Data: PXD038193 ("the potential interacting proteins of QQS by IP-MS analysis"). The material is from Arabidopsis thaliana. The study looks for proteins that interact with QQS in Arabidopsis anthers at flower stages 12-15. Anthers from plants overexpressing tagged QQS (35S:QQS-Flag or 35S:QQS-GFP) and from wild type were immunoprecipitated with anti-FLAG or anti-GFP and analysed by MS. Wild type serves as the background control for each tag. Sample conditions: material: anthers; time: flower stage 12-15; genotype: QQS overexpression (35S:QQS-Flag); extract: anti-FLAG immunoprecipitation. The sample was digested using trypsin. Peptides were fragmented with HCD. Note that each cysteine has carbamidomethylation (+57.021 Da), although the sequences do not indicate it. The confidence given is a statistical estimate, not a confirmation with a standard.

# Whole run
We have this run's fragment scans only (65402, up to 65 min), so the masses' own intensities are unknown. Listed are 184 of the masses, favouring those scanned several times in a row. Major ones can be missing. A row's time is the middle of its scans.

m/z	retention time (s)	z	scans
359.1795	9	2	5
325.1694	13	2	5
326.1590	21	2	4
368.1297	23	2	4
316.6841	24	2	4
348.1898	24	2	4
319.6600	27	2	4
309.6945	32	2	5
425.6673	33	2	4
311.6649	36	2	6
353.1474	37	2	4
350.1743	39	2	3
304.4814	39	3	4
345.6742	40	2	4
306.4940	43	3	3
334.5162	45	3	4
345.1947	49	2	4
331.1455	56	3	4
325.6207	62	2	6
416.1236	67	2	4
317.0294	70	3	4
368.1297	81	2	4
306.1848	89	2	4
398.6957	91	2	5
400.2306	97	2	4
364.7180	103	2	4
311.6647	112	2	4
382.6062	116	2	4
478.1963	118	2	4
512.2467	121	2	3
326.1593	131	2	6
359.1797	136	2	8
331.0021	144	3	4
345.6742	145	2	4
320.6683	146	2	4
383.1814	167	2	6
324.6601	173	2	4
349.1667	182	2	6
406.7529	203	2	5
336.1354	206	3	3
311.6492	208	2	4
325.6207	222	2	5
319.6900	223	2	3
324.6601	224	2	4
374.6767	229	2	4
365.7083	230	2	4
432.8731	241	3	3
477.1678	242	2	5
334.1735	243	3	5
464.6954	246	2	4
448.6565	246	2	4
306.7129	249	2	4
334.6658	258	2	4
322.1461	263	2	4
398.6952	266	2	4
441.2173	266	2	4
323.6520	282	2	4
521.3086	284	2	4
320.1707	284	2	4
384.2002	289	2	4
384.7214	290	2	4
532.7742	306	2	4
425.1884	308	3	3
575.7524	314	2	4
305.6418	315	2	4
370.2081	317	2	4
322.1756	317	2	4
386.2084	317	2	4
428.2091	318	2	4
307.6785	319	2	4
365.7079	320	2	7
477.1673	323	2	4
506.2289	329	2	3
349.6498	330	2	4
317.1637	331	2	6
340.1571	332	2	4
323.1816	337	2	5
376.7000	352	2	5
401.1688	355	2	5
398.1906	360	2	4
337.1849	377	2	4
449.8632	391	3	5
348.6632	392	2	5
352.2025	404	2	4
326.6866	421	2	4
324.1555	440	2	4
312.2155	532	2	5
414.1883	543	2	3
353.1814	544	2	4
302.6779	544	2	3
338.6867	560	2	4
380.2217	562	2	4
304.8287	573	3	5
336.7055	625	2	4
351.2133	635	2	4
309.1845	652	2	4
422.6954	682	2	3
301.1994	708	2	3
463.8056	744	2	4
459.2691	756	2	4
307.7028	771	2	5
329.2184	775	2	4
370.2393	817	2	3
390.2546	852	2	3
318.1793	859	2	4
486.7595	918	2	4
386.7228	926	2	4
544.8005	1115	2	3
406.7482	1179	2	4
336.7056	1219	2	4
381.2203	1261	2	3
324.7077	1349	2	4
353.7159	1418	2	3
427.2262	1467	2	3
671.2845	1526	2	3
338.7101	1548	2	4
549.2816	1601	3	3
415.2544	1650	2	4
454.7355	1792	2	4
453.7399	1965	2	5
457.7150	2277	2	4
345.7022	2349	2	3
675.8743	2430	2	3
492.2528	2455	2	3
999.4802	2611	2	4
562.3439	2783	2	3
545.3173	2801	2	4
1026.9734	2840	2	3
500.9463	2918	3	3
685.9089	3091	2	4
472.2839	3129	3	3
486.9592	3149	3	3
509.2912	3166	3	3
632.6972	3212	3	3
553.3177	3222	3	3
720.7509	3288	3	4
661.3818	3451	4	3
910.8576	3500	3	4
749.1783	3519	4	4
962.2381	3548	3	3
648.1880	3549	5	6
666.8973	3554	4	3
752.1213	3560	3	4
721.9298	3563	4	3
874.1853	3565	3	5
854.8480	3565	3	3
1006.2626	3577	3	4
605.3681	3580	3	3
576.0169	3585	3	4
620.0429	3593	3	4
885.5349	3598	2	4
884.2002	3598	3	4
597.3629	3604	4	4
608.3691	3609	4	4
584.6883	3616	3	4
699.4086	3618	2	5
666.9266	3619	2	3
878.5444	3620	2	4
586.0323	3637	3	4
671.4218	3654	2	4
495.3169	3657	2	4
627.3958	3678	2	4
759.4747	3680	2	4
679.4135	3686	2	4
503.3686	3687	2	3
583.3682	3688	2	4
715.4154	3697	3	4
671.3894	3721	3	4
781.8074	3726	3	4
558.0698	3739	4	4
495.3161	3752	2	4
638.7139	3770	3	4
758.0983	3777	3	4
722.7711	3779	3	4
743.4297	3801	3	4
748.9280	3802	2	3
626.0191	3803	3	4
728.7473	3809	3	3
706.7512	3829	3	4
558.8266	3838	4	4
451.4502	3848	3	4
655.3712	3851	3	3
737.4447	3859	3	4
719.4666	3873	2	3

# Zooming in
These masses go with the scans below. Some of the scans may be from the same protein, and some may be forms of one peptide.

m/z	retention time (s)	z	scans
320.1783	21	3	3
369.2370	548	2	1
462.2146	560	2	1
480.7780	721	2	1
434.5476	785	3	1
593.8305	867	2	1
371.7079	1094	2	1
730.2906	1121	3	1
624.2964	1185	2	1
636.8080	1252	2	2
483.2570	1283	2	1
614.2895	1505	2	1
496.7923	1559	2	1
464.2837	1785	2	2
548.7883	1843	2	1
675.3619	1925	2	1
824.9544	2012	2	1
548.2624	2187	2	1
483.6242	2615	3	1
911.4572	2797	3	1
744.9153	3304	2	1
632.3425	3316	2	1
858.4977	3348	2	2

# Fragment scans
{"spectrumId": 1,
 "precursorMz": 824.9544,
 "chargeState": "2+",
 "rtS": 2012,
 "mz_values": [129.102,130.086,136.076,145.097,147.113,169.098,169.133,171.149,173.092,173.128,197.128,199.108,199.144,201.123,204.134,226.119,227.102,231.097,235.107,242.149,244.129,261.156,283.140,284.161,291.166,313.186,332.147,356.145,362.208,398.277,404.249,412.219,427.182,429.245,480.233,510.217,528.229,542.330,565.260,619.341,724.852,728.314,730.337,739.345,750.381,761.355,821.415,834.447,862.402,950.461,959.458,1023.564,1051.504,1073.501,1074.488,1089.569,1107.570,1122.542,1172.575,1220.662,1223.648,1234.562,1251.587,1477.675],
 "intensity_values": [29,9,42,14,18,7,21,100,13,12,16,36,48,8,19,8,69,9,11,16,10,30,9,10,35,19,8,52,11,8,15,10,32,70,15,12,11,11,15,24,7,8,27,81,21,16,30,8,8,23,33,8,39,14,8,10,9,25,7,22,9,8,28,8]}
Call: AGLALAEHASSVLPANK
Confidence in the match: 99%
Competing matches: none
Protein: Uracil phosphoribosyltransferase, chloroplastic (UPP, Q9M336)
Peak labels: 129.102 (y1-H2O); 130.086 (y1-NH3); 147.113 (y1); 242.149 (b3); 244.129 (y2-NH3); 261.156 (y2); 313.186 (b4); 412.219 (y4-NH3); 429.245 (y4); 542.330 (y5); 834.447 (b9); 1023.564 (y10); 1089.569 (b12-H2O); 1107.570 (b12); 1220.662 (b13)

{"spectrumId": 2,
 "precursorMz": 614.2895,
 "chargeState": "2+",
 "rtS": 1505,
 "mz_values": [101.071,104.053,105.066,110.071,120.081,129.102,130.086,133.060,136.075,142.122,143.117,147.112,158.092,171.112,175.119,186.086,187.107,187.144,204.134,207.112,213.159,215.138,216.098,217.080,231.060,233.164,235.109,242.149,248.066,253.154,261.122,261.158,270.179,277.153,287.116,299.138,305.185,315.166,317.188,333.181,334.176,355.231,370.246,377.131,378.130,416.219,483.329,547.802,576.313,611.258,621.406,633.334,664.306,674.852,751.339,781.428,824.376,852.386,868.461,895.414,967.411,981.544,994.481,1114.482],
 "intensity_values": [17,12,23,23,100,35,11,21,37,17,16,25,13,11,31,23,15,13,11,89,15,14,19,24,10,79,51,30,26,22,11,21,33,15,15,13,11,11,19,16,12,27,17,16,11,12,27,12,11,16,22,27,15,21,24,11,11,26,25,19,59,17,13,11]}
Call: LFDTSTMDAAR
Confidence in the match: 99%
Competing matches: none
Protein: DNA replication licensing factor MCM5 (MCM5, O80786)
Peak labels: 104.053 (immonium M); 120.081 (immonium F); 158.092 (y1-NH3); 175.119 (y1); 233.164 (a2); 261.158 (b2); 317.188 (y3); 664.306 (y6); 751.339 (y7); 852.386 (y8); 967.411 (y9); 1114.482 (y10)

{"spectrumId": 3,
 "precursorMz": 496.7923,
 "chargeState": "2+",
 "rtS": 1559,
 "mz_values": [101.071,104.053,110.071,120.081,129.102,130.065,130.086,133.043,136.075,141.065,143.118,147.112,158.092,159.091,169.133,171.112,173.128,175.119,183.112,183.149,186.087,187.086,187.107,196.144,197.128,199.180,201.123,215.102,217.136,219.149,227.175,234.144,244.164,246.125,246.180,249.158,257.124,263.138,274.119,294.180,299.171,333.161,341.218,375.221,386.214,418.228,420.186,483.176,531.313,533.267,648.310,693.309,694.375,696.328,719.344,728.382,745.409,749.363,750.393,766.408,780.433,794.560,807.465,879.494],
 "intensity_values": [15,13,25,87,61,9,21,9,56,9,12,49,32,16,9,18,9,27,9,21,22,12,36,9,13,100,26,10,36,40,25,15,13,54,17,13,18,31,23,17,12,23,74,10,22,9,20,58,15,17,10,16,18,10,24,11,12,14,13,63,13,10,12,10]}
Call: LLGAQYISK
Confidence in the match: 35%
Competing matches: LIFISANSK (20%)
Protein: DNA replication licensing factor MCM5 (MCM5, O80786), if the peptide is right
Peak labels (first sequence): 101.071 (immonium Q); 129.102 (y1-H2O); 130.086 (y1-NH3); 136.075 (immonium Y); 147.112 (y1); 199.180 (a2); 227.175 (b2); 234.144 (y2); 257.124 (GAQ internal); 420.186 (GAQY internal); 766.408 (y7); 879.494 (y8)

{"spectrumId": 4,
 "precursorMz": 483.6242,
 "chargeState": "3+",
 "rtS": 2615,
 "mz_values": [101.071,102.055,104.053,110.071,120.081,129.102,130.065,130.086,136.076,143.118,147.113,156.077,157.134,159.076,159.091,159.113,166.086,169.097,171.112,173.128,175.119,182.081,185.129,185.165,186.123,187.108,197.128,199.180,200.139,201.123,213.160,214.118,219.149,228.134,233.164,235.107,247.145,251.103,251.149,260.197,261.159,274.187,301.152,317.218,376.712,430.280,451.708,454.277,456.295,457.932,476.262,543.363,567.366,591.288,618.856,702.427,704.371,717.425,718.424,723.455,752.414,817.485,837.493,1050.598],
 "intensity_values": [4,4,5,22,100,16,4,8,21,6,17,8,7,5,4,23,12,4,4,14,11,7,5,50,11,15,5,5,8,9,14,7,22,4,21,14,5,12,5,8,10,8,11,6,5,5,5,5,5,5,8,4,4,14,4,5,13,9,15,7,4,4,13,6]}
Call: LVSVNVNGVLHGIK
Confidence in the match: 99%
Competing matches: none
Protein: Short-chain dehydrogenase reductase ATA1 (TA1, Q9M1K9)
Peak labels: 110.071 (immonium H); 129.102 (y1-H2O); 130.086 (y1-NH3); 147.113 (y1); 159.113 (y3 2+); 185.165 (a2); 213.160 (b2); 260.197 (y2); 301.152 (SVN internal); 317.218 (y3); 454.277 (y4); 567.366 (y5); 618.856 (y12 2+); 723.455 (y7); 837.493 (y8); 1050.598 (y10)

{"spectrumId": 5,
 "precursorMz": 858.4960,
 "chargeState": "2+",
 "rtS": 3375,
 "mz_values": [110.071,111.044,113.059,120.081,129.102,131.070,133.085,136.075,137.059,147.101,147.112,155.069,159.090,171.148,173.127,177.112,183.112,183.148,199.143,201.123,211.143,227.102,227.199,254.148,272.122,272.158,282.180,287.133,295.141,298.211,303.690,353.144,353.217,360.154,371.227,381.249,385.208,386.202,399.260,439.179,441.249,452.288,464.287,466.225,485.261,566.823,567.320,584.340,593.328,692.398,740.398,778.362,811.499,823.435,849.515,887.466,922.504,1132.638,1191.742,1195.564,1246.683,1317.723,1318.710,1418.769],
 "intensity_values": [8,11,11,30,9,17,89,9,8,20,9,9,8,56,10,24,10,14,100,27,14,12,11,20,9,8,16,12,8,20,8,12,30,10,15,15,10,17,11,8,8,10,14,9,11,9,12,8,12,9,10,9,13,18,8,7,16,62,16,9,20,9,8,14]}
Call: VVVTANPIVMVEAFVK
Confidence in the match: 99%
Competing matches: none
Protein: Probable glycerol-3-phosphate acyltransferase 8 (GPAT8, Q5XF03)
Peak labels: 120.081 (immonium F); 129.102 (y1-H2O); 147.112 (y1); 171.148 (a2); 173.127 (VT-CO internal); 183.112 (VT-H2O internal); 183.148 (PI-CO internal); 199.143 (b2); 201.123 (VT internal); 211.143 (PI internal); 254.148 (VTA-H2O internal); 272.158 (VTA internal); 287.133 (TAN internal); 298.211 (b3); 371.227 (VVTA internal); 381.249 (b4-H2O); 386.202 (VTAN internal); 399.260 (b4); 441.249 (PIVM internal); 452.288 (b5-H2O); 464.287 (y4); 566.823 (y10 2+); 567.320 (b6-NH3); 584.340 (b6); 593.328 (y5); 692.398 (y6); 823.435 (y7); 922.504 (y8); 1132.638 (y10); 1246.683 (y11); 1317.723 (y12); 1418.769 (y13)

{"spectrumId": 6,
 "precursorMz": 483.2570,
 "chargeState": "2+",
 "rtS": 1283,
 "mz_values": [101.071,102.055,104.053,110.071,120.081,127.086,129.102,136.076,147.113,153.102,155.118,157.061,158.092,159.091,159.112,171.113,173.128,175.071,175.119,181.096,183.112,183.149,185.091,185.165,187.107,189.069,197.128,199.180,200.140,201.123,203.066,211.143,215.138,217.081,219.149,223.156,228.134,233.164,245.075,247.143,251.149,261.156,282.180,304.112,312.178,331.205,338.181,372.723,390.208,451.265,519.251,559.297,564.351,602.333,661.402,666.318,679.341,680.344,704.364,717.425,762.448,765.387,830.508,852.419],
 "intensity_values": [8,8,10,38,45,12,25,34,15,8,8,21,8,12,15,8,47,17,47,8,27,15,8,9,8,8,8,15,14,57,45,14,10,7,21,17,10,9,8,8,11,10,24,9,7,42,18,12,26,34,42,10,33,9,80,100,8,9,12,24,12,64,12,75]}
Call: ISVFETNR
Confidence in the match: 99%
Competing matches: none
Protein: Phosphatidylserine decarboxylase proenzyme 3 (PSD3, A4GNA8)
Peak labels: 102.055 (immonium E); 120.081 (immonium F); 158.092 (y1-NH3); 159.112 (SV-CO internal); 173.128 (a2); 175.119 (y1); 183.112 (b2-H2O); 187.107 (SV internal); 201.123 (b2); 219.149 (VF-CO internal); 247.143 (VF internal); 282.180 (b3-H2O); 390.208 (y3); 519.251 (y4); 666.318 (y5); 765.387 (y6); 852.419 (y7)

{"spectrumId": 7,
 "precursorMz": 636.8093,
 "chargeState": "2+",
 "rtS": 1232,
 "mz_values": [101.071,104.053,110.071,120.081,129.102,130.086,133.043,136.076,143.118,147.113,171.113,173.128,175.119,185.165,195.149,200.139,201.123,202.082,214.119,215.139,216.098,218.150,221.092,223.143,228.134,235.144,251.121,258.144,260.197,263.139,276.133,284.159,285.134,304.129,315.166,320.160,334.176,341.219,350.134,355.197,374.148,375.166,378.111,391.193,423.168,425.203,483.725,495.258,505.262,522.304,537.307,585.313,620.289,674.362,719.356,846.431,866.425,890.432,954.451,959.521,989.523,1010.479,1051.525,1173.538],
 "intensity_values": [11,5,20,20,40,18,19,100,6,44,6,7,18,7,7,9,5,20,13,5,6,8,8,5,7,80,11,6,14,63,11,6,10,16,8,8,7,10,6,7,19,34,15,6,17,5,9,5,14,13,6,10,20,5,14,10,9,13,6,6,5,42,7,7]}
Call: VYGSFVDTQEK
Confidence in the match: 99%
Competing matches: none
Protein: Leucine carboxyl methyltransferase 1 homolog (LCMT1, Q8VY08)
Peak labels: 101.071 (immonium Q); 120.081 (immonium F); 129.102 (y1-H2O); 130.086 (y1-NH3); 136.076 (immonium Y); 147.113 (y1); 221.092 (YG internal); 235.144 (a2); 258.144 (y2-H2O); 263.139 (b2); 320.160 (b3); 334.176 (SFV internal); 425.203 (y7-NH3 2+); 505.262 (y4); 620.289 (y5); 719.356 (y6); 866.425 (y7); 1010.479 (y9); 1173.538 (y10)

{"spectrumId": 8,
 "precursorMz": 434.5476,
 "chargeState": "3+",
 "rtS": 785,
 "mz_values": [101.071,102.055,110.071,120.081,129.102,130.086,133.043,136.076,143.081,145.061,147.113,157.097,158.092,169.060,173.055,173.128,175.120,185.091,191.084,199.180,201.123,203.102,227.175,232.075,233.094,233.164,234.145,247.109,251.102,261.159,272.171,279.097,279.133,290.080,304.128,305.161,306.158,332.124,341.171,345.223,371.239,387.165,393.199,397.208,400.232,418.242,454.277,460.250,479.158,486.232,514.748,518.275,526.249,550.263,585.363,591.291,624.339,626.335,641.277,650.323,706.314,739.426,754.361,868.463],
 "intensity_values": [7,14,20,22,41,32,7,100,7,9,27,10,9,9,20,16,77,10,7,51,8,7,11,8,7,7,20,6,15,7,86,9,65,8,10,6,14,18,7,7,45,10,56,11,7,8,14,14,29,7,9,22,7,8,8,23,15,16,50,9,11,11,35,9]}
Call: TTACELGSHGIR
Confidence in the match: 99%
Competing matches: none
Protein: Short-chain dehydrogenase reductase ATA1 (TA1, Q9M1K9)
Peak labels: 102.055 (immonium E); 110.071 (immonium H); 133.043 (immonium C(cam)); 158.092 (y1-NH3); 175.120 (y1); 185.091 (b2-H2O); 203.102 (b2); 305.161 (y6-NH3 2+); 345.223 (y3); 514.748 (y9 2+); 550.263 (y10 2+); 626.335 (y6); 739.426 (y7); 868.463 (y8)

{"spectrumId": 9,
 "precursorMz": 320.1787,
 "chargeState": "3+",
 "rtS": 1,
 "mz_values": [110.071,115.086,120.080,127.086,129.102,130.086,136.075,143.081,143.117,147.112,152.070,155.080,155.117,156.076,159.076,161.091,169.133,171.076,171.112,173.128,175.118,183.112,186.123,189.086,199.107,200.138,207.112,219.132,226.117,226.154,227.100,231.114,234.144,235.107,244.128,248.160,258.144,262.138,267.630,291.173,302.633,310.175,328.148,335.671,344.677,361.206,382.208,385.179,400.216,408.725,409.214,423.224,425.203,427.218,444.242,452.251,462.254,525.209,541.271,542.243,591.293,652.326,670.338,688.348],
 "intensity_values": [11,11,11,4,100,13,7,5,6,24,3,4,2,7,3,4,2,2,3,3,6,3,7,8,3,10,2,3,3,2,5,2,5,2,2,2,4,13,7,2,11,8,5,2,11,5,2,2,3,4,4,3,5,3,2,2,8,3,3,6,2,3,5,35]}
Call: AAKPETVDK
Confidence in the match: 99%
Competing matches: none
Protein: Acyl carrier protein 2, chloroplastic (ACP2, P25701) (or a close relative)
Peak labels: 115.086 (a2); 127.086 (b3-H2O 2+); 129.102 (y1-H2O); 130.086 (y1-NH3); 143.081 (b2); 147.112 (y1); 244.128 (y2-H2O); 262.138 (y2); 328.148 (PET internal); 335.671 (y6-H2O 2+); 344.677 (y6 2+); 361.206 (y3); 400.216 (y7-NH3 2+); 408.725 (y7 2+); 427.218 (PETV internal); 444.242 (y8 2+); 462.254 (y4); 542.243 (PETVD internal); 591.293 (y5); 670.338 (y6-H2O); 688.348 (y6)

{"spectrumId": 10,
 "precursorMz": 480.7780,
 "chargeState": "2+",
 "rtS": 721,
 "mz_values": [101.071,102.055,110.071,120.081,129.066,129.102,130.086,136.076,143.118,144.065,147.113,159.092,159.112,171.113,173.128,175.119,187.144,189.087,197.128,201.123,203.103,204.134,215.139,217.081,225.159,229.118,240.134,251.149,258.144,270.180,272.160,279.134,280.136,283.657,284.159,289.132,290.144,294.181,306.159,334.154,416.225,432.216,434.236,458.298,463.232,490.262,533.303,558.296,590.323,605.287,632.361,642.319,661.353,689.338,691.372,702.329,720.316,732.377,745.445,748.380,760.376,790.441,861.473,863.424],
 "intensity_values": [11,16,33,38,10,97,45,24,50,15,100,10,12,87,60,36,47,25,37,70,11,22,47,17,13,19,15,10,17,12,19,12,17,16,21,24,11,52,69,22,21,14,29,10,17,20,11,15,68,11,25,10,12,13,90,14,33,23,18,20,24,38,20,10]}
Call: VAVTGVGTTR
Confidence in the match: 99%
Competing matches: none
Protein: BRISC and BRCA1-A complex member 1 (At4g32960, A0A654FV28)
Peak labels: 143.118 (a2); 171.113 (b2); 175.119 (y1); 240.134 (VTG-H2O internal); 258.144 (VTG internal); 270.180 (b3); 272.160 (AVT internal); 416.225 (y4-H2O); 434.236 (y4); 533.303 (y5); 590.323 (y6); 691.372 (y7); 790.441 (y8); 861.473 (y9)

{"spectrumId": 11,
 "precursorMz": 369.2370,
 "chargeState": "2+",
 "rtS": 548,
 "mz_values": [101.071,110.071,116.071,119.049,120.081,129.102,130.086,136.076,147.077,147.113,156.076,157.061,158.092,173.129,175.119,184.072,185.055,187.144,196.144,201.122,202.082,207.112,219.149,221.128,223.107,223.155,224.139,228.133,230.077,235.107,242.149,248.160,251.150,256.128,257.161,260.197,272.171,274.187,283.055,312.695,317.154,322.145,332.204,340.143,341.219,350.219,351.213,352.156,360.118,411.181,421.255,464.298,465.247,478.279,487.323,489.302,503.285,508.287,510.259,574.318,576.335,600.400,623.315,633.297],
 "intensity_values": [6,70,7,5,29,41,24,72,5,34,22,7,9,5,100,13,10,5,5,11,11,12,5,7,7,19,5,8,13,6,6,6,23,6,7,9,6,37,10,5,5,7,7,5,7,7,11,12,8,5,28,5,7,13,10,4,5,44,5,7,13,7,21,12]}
Call: HLVGALK
Confidence in the match: 95%
Competing matches: none
Protein: Protein CELLULOSE SYNTHASE INTERACTIVE 3 (CSI3, F4I718)
Peak labels: 110.071 (immonium H); 129.102 (y1-H2O); 130.086 (y1-NH3); 147.113 (y1); 223.155 (a2); 228.133 (VGA internal); 242.149 (GAL internal); 251.150 (b2); 260.197 (y2); 332.204 (b3-H2O); 341.219 (LVGA internal); 350.219 (b3); 478.279 (b5); 487.323 (y5)

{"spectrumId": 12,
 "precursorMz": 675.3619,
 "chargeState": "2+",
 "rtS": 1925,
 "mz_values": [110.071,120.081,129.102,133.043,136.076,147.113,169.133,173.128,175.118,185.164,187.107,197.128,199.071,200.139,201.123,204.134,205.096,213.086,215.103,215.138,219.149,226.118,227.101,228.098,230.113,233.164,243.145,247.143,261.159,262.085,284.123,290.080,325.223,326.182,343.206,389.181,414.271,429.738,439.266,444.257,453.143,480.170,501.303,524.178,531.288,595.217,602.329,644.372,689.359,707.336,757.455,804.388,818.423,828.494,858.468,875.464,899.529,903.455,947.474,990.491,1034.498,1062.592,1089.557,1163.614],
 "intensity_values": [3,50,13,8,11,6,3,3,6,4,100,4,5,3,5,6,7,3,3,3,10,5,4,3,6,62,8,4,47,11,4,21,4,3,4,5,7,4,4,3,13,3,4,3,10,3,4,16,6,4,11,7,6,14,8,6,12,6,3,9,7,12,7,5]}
Call: FLVDSYNKPVPA
Confidence in the match: 40%
Competing matches: none
Protein: V-type proton ATPase subunit F (VHA-F, Q9ZQX4), if the peptide is right
Peak labels: 120.081 (immonium F); 136.076 (immonium Y); 169.133 (PV-CO internal); 187.107 (y2); 197.128 (PV internal); 215.103 (VD internal); 233.164 (a2); 243.145 (b2-H2O); 261.159 (b2); 325.223 (KPV internal); 439.266 (NKPV internal); 480.170 (DSYN internal); 707.336 (b6-H2O); 875.464 (y8); 990.491 (y9); 1089.557 (y10); 1163.614 (b10)

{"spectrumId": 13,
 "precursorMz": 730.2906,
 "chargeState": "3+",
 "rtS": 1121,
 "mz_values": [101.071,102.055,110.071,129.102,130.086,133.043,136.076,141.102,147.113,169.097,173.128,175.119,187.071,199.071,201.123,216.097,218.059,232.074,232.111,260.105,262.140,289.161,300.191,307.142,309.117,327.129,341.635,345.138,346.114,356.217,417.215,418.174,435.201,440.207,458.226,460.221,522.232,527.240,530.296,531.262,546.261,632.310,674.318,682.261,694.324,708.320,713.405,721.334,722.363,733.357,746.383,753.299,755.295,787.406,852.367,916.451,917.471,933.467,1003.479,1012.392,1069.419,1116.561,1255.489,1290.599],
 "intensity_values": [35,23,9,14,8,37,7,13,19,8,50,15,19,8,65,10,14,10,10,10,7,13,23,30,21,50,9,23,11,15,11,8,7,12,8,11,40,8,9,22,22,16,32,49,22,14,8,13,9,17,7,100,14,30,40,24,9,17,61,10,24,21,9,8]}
Call: SLVCANCEGEGCVACSQCK
Confidence in the match: 99%
Competing matches: none
Protein: Protein BUNDLE SHEATH DEFECTIVE 2, chloroplastic (BSD2, Q9SN73)
Peak labels: 101.071 (immonium Q); 102.055 (immonium E); 129.102 (y1-H2O); 130.086 (y1-NH3); 133.043 (immonium C(cam)); 147.113 (y1); 173.128 (a2); 187.071 (EG internal); 201.123 (b2); 216.097 (SQ internal); 218.059 (GC internal); 232.074 (CA internal); 232.111 (VC-CO internal); 260.105 (VC internal); 300.191 (b3); 307.142 (y2); 341.635 (y5 2+); 418.174 (y3-NH3); 435.201 (y3); 460.221 (b4); 522.232 (y4); 531.262 (b5); 682.261 (y5); 753.299 (y6); 852.367 (y7); 1012.392 (y8); 1069.419 (y9); 1255.489 (y11)

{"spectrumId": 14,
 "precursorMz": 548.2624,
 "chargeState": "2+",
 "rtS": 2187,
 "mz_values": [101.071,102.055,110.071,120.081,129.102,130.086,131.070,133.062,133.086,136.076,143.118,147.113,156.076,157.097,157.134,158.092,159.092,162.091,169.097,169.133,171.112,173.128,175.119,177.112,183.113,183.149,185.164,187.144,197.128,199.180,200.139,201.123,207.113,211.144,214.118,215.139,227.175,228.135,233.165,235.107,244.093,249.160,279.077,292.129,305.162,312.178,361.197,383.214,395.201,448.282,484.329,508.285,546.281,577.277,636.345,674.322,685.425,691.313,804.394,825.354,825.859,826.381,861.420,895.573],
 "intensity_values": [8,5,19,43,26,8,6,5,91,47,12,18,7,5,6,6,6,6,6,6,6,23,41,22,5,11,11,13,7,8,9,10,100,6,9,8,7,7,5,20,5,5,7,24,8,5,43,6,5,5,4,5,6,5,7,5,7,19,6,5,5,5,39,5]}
Call: SFGLNTDWR
Confidence in the match: 99%
Competing matches: none
Protein: F14M2.10 protein (F14M2.10, Q9LQ30)
Peak labels: 120.081 (immonium F); 158.092 (y1-NH3); 159.092 (immonium W); 175.119 (y1); 207.113 (a2); 235.107 (b2); 292.129 (b3); 361.197 (y2); 577.277 (y4); 691.313 (y5); 804.394 (y6); 861.420 (y7)

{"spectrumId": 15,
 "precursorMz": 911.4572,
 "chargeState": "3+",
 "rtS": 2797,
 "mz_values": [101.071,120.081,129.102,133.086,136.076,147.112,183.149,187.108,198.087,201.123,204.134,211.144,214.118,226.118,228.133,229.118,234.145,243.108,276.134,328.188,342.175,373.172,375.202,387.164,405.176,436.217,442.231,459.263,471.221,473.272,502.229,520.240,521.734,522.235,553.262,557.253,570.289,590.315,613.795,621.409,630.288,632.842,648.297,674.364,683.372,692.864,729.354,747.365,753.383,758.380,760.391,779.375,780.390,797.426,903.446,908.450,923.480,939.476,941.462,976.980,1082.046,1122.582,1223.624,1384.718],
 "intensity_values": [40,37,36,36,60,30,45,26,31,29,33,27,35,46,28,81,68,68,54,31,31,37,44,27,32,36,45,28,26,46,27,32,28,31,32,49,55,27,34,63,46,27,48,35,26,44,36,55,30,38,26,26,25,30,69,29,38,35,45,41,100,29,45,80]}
Call: LDVNQPIAGNYYPINHGIYLQDSK
Confidence in the match: 99%
Competing matches: none
Protein: Probable alpha-mannosidase At5g13980 (At5g13980, Q8LPJ3)
Peak labels: 101.071 (immonium Q); 129.102 (y1-H2O); 136.076 (immonium Y); 147.112 (y1); 201.123 (a2); 229.118 (b2); 234.145 (y2); 243.108 (AGN internal); 328.188 (b3); 342.175 (VNQ internal); 442.231 (b4); 520.240 (YLQD internal); 553.262 (b5-NH3); 570.289 (b5); 590.315 (y5); 692.864 (y12 2+); 753.383 (y6); 923.480 (y8); 941.462 (y16 2+); 976.980 (y17 2+); 1082.046 (y19 2+); 1384.718 (y12)

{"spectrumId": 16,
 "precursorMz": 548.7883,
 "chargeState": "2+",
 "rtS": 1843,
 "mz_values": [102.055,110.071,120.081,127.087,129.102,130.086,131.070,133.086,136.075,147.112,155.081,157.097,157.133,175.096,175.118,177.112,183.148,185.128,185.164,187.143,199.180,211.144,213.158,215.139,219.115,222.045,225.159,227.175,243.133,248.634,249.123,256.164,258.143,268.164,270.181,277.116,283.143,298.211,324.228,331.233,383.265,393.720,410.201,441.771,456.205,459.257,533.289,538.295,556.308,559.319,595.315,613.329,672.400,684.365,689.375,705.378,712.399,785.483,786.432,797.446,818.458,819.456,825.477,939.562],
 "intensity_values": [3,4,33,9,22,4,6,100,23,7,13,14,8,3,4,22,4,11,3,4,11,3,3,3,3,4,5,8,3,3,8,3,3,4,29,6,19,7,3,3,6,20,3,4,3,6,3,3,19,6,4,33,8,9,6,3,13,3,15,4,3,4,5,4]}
Call: FYPGVSDALK
Confidence in the match: 98%
Competing matches: none
Protein: Ribosomal RNA small subunit methyltransferase G (At2g45990, A0A178W200)
Peak labels: 120.081 (immonium F); 129.102 (y1-H2O); 130.086 (y1-NH3); 136.075 (immonium Y); 147.112 (y1); 258.143 (y5-H2O 2+); 283.143 (a2); 331.233 (y3); 393.720 (y8 2+); 456.205 (PGVSD internal); 533.289 (y5); 689.375 (y7); 786.432 (y8)

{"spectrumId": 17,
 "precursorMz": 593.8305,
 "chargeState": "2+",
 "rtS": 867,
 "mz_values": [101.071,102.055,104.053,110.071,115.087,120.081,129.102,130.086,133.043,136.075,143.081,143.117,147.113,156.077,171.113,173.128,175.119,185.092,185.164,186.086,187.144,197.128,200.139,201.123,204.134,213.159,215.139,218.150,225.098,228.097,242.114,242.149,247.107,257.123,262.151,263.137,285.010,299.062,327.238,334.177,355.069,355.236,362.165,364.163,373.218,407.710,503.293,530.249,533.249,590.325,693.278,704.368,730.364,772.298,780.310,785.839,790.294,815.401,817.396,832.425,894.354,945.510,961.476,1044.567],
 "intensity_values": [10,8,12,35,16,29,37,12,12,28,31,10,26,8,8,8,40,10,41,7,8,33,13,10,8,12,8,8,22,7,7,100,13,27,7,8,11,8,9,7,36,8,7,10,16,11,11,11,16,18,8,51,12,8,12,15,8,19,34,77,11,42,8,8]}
Call: AAVIQNSSQLR
Confidence in the match: 99%
Competing matches: none
Protein: Leucine carboxyl methyltransferase 1 homolog (LCMT1, Q8VY08)
Peak labels: 101.071 (immonium Q); 115.087 (a2); 143.081 (b2); 175.119 (y1); 242.149 (b3); 327.238 (a4); 355.236 (b4); 407.710 (y7-H2O 2+); 503.293 (y4); 590.325 (y5); 704.368 (y6); 815.401 (y7-NH3); 832.425 (y7); 945.510 (y8)

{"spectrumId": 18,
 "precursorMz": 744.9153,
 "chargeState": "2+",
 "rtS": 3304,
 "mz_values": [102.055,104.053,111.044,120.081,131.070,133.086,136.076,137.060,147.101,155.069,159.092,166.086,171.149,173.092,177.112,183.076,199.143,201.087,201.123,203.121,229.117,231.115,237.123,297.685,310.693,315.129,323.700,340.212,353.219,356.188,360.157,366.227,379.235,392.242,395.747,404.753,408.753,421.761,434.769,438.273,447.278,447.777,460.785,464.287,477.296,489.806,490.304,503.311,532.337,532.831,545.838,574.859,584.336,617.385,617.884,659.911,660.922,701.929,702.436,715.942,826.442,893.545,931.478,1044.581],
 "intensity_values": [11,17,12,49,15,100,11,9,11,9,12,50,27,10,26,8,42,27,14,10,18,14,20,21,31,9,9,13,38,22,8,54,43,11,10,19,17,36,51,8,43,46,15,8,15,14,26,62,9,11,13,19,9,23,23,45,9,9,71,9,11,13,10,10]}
Against scan 5, this peptide measures about 227.16 Da lighter. Shared peaks include that scan's b2 and b6. Shifted by that mass: that scan's y4 to 237.123 (y2 here).
Call: VVVTANPIVMVEAF
Confidence in the match: 65%
Competing matches: none
Protein: Probable glycerol-3-phosphate acyltransferase 8 (GPAT8, Q5XF03), if the peptide is right
Peak labels: 102.055 (immonium E); 104.053 (immonium M); 120.081 (immonium F); 166.086 (y1); 171.149 (a2); 199.143 (b2); 237.123 (y2); 584.336 (b6); 893.545 (b9)

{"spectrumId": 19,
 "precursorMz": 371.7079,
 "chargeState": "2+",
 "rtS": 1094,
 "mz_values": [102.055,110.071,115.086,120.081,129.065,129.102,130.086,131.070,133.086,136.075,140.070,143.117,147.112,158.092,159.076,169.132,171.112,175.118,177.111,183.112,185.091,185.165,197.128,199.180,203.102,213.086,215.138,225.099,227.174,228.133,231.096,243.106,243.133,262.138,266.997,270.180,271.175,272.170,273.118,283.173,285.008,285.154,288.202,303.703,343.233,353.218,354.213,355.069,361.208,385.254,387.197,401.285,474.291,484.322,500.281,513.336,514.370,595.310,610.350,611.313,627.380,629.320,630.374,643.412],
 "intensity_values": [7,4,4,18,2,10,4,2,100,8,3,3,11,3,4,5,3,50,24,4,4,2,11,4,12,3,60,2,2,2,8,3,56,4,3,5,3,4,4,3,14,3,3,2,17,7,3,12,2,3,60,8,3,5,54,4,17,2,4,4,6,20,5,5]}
Call: no confident match

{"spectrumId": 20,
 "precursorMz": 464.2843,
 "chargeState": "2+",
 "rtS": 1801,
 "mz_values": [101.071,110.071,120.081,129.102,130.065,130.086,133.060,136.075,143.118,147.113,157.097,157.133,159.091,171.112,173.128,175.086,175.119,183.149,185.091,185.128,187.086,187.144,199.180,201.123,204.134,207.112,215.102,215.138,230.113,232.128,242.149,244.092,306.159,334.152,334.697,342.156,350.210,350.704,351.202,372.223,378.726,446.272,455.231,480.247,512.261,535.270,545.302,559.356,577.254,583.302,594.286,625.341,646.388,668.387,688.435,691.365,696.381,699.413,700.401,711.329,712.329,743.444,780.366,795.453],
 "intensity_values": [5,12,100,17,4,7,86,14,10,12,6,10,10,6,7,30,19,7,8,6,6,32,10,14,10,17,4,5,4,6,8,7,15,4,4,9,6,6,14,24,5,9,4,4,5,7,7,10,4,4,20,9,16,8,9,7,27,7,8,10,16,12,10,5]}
Call: LAPSLASLR
Confidence in the match: 90%
Competing matches: none
Protein: BSD domain-containing protein (AXX17_At5g65800, A0A178UDD6)
Peak labels: 157.133 (a2); 175.119 (y1); 185.128 (b2); 351.202 (b4-H2O); 372.223 (y7 2+); 446.272 (y4); 559.356 (y5); 646.388 (y6); 743.444 (y7)

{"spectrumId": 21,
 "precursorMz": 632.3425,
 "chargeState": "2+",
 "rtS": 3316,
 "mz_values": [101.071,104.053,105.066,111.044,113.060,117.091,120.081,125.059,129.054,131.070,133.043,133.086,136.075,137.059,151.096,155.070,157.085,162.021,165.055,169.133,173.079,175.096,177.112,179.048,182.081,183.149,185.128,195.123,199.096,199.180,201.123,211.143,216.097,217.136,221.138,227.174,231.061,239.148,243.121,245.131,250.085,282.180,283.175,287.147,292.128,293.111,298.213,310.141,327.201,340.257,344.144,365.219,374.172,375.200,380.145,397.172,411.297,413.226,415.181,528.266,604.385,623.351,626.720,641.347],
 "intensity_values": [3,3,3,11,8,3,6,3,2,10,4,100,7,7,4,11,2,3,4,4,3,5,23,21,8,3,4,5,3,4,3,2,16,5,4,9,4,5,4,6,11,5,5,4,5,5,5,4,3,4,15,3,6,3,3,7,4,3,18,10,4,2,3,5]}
Call: DDIAIILLSQY
Confidence in the match: 99%
Competing matches: none
Protein: V-type proton ATPase subunit F (VHA-F, Q9ZQX4)
Peak labels: 101.071 (immonium Q); 136.075 (immonium Y); 182.081 (y1); 231.061 (b2); 292.128 (y2-H2O); 293.111 (y2-NH3); 310.141 (y2); 344.144 (b3); 380.145 (y3-NH3); 397.172 (y3); 415.181 (b4); 528.266 (b5); 641.347 (b6)

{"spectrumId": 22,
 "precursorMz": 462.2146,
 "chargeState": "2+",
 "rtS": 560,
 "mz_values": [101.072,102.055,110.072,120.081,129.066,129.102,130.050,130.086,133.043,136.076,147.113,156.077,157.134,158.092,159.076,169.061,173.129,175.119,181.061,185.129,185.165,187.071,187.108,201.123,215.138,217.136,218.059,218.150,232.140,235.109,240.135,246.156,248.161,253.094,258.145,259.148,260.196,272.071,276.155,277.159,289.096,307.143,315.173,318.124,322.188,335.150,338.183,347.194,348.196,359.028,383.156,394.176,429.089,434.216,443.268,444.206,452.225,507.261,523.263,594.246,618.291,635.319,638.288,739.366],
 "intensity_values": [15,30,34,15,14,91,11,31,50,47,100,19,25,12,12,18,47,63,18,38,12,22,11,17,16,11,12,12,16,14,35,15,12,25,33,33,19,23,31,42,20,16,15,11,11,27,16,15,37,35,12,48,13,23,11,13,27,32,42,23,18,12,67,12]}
Call: EGVDANYR
Confidence in the match: 99%
Competing matches: none
Protein: Ankyrin repeat family protein (At2g26210, Q8VZ34)
Peak labels: 102.055 (a1); 136.076 (immonium Y); 158.092 (y1-NH3); 159.076 (a2); 169.061 (b2-H2O); 175.119 (y1); 187.071 (b2); 258.145 (a3); 338.183 (y2); 383.156 (b4-H2O); 434.216 (y3-H2O); 452.225 (y3); 523.263 (y4); 638.288 (y5)

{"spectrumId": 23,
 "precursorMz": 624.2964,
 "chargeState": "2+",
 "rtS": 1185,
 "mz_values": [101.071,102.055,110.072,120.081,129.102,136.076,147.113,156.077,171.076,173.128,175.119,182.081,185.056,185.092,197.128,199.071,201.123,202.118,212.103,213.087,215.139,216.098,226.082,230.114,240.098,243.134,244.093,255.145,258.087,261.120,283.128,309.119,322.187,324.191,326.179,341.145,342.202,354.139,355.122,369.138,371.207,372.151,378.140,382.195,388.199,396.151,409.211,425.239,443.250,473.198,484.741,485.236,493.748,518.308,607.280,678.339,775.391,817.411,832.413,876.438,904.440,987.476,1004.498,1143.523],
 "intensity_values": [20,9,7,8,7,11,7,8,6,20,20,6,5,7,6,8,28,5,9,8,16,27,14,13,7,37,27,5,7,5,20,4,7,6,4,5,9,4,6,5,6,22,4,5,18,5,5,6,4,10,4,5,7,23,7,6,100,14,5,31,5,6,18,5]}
Call: NEQTPCPVFR
Confidence in the match: 99%
Competing matches: none
Protein: Uracil phosphoribosyltransferase, chloroplastic (UPP, Q9M336)
Peak labels: 101.071 (immonium Q); 102.055 (immonium E); 120.081 (immonium F); 175.119 (y1); 197.128 (PV internal); 202.118 (QT-CO internal); 212.103 (QT-H2O internal); 216.098 (a2); 226.082 (b2-H2O); 230.114 (QT internal); 244.093 (b2); 322.187 (y2); 354.139 (b3-H2O); 355.122 (b3-NH3); 372.151 (b3); 388.199 (y6 2+); 473.198 (b4); 493.748 (y8-H2O 2+); 518.308 (y4); 678.339 (y5); 775.391 (y6); 876.438 (y7); 987.476 (y8-NH3); 1004.498 (y8)

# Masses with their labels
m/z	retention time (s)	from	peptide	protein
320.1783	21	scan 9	AAKPETVDK	ACP2 (or a close relative)
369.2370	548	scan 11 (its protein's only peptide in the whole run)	HLVGALK	CSI3 (rests on one peptide)
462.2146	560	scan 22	EGVDANYR	Ankyrin repeat family protein (Q8VZ34)
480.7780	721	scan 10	VAVTGVGTTR	BRISC and BRCA1-A complex member 1 (A0A654FV28)
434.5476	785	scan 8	TTACELGSHGIR	TA1
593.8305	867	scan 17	AAVIQNSSQLR	LCMT1
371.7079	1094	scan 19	unlabelled	-
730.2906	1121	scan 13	SLVCANCEGEGCVACSQCK	BSD2
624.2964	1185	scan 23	NEQTPCPVFR	UPP
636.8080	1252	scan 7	VYGSFVDTQEK	LCMT1
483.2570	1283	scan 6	ISVFETNR	PSD3
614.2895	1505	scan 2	LFDTSTMDAAR	MCM5
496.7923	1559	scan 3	LLGAQYISK (only a guess)	MCM5, if the peptide is right
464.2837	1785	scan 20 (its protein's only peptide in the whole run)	LAPSLASLR	BSD domain-containing protein (A0A178UDD6) (rests on one peptide)
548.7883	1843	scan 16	FYPGVSDALK	Ribosomal RNA small subunit methyltransferase G (A0A178W200)
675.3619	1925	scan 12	FLVDSYNKPVPA (only a guess)	VHA-F, if the peptide is right
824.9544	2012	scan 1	AGLALAEHASSVLPANK	UPP
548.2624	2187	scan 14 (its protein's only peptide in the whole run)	SFGLNTDWR	F14M2.10 (rests on one peptide)
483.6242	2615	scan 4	LVSVNVNGVLHGIK	TA1
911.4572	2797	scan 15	LDVNQPIAGNYYPINHGIYLQDSK	At5g13980
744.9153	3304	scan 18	VVVTANPIVMVEAF (uncertain)	GPAT8, if the peptide is right
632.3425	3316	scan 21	DDIAIILLSQY	VHA-F
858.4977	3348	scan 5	VVVTANPIVMVEAFVK	GPAT8

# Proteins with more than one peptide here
- Scans 1 and 23: 2 peptides of Uracil phosphoribosyltransferase, chloroplastic (UPP, Q9M336). These scans cover residues 98-107 and 159-175 of its 296 residues.
- Scans 4 and 8: 2 peptides of Short-chain dehydrogenase reductase ATA1 (TA1, Q9M1K9). These scans cover residues 110-123 and 169-180 of its 272 residues.
- Scans 7 and 17: 2 peptides of Leucine carboxyl methyltransferase 1 homolog (LCMT1, Q8VY08). These scans cover residues 116-126 and 266-276 of its 332 residues.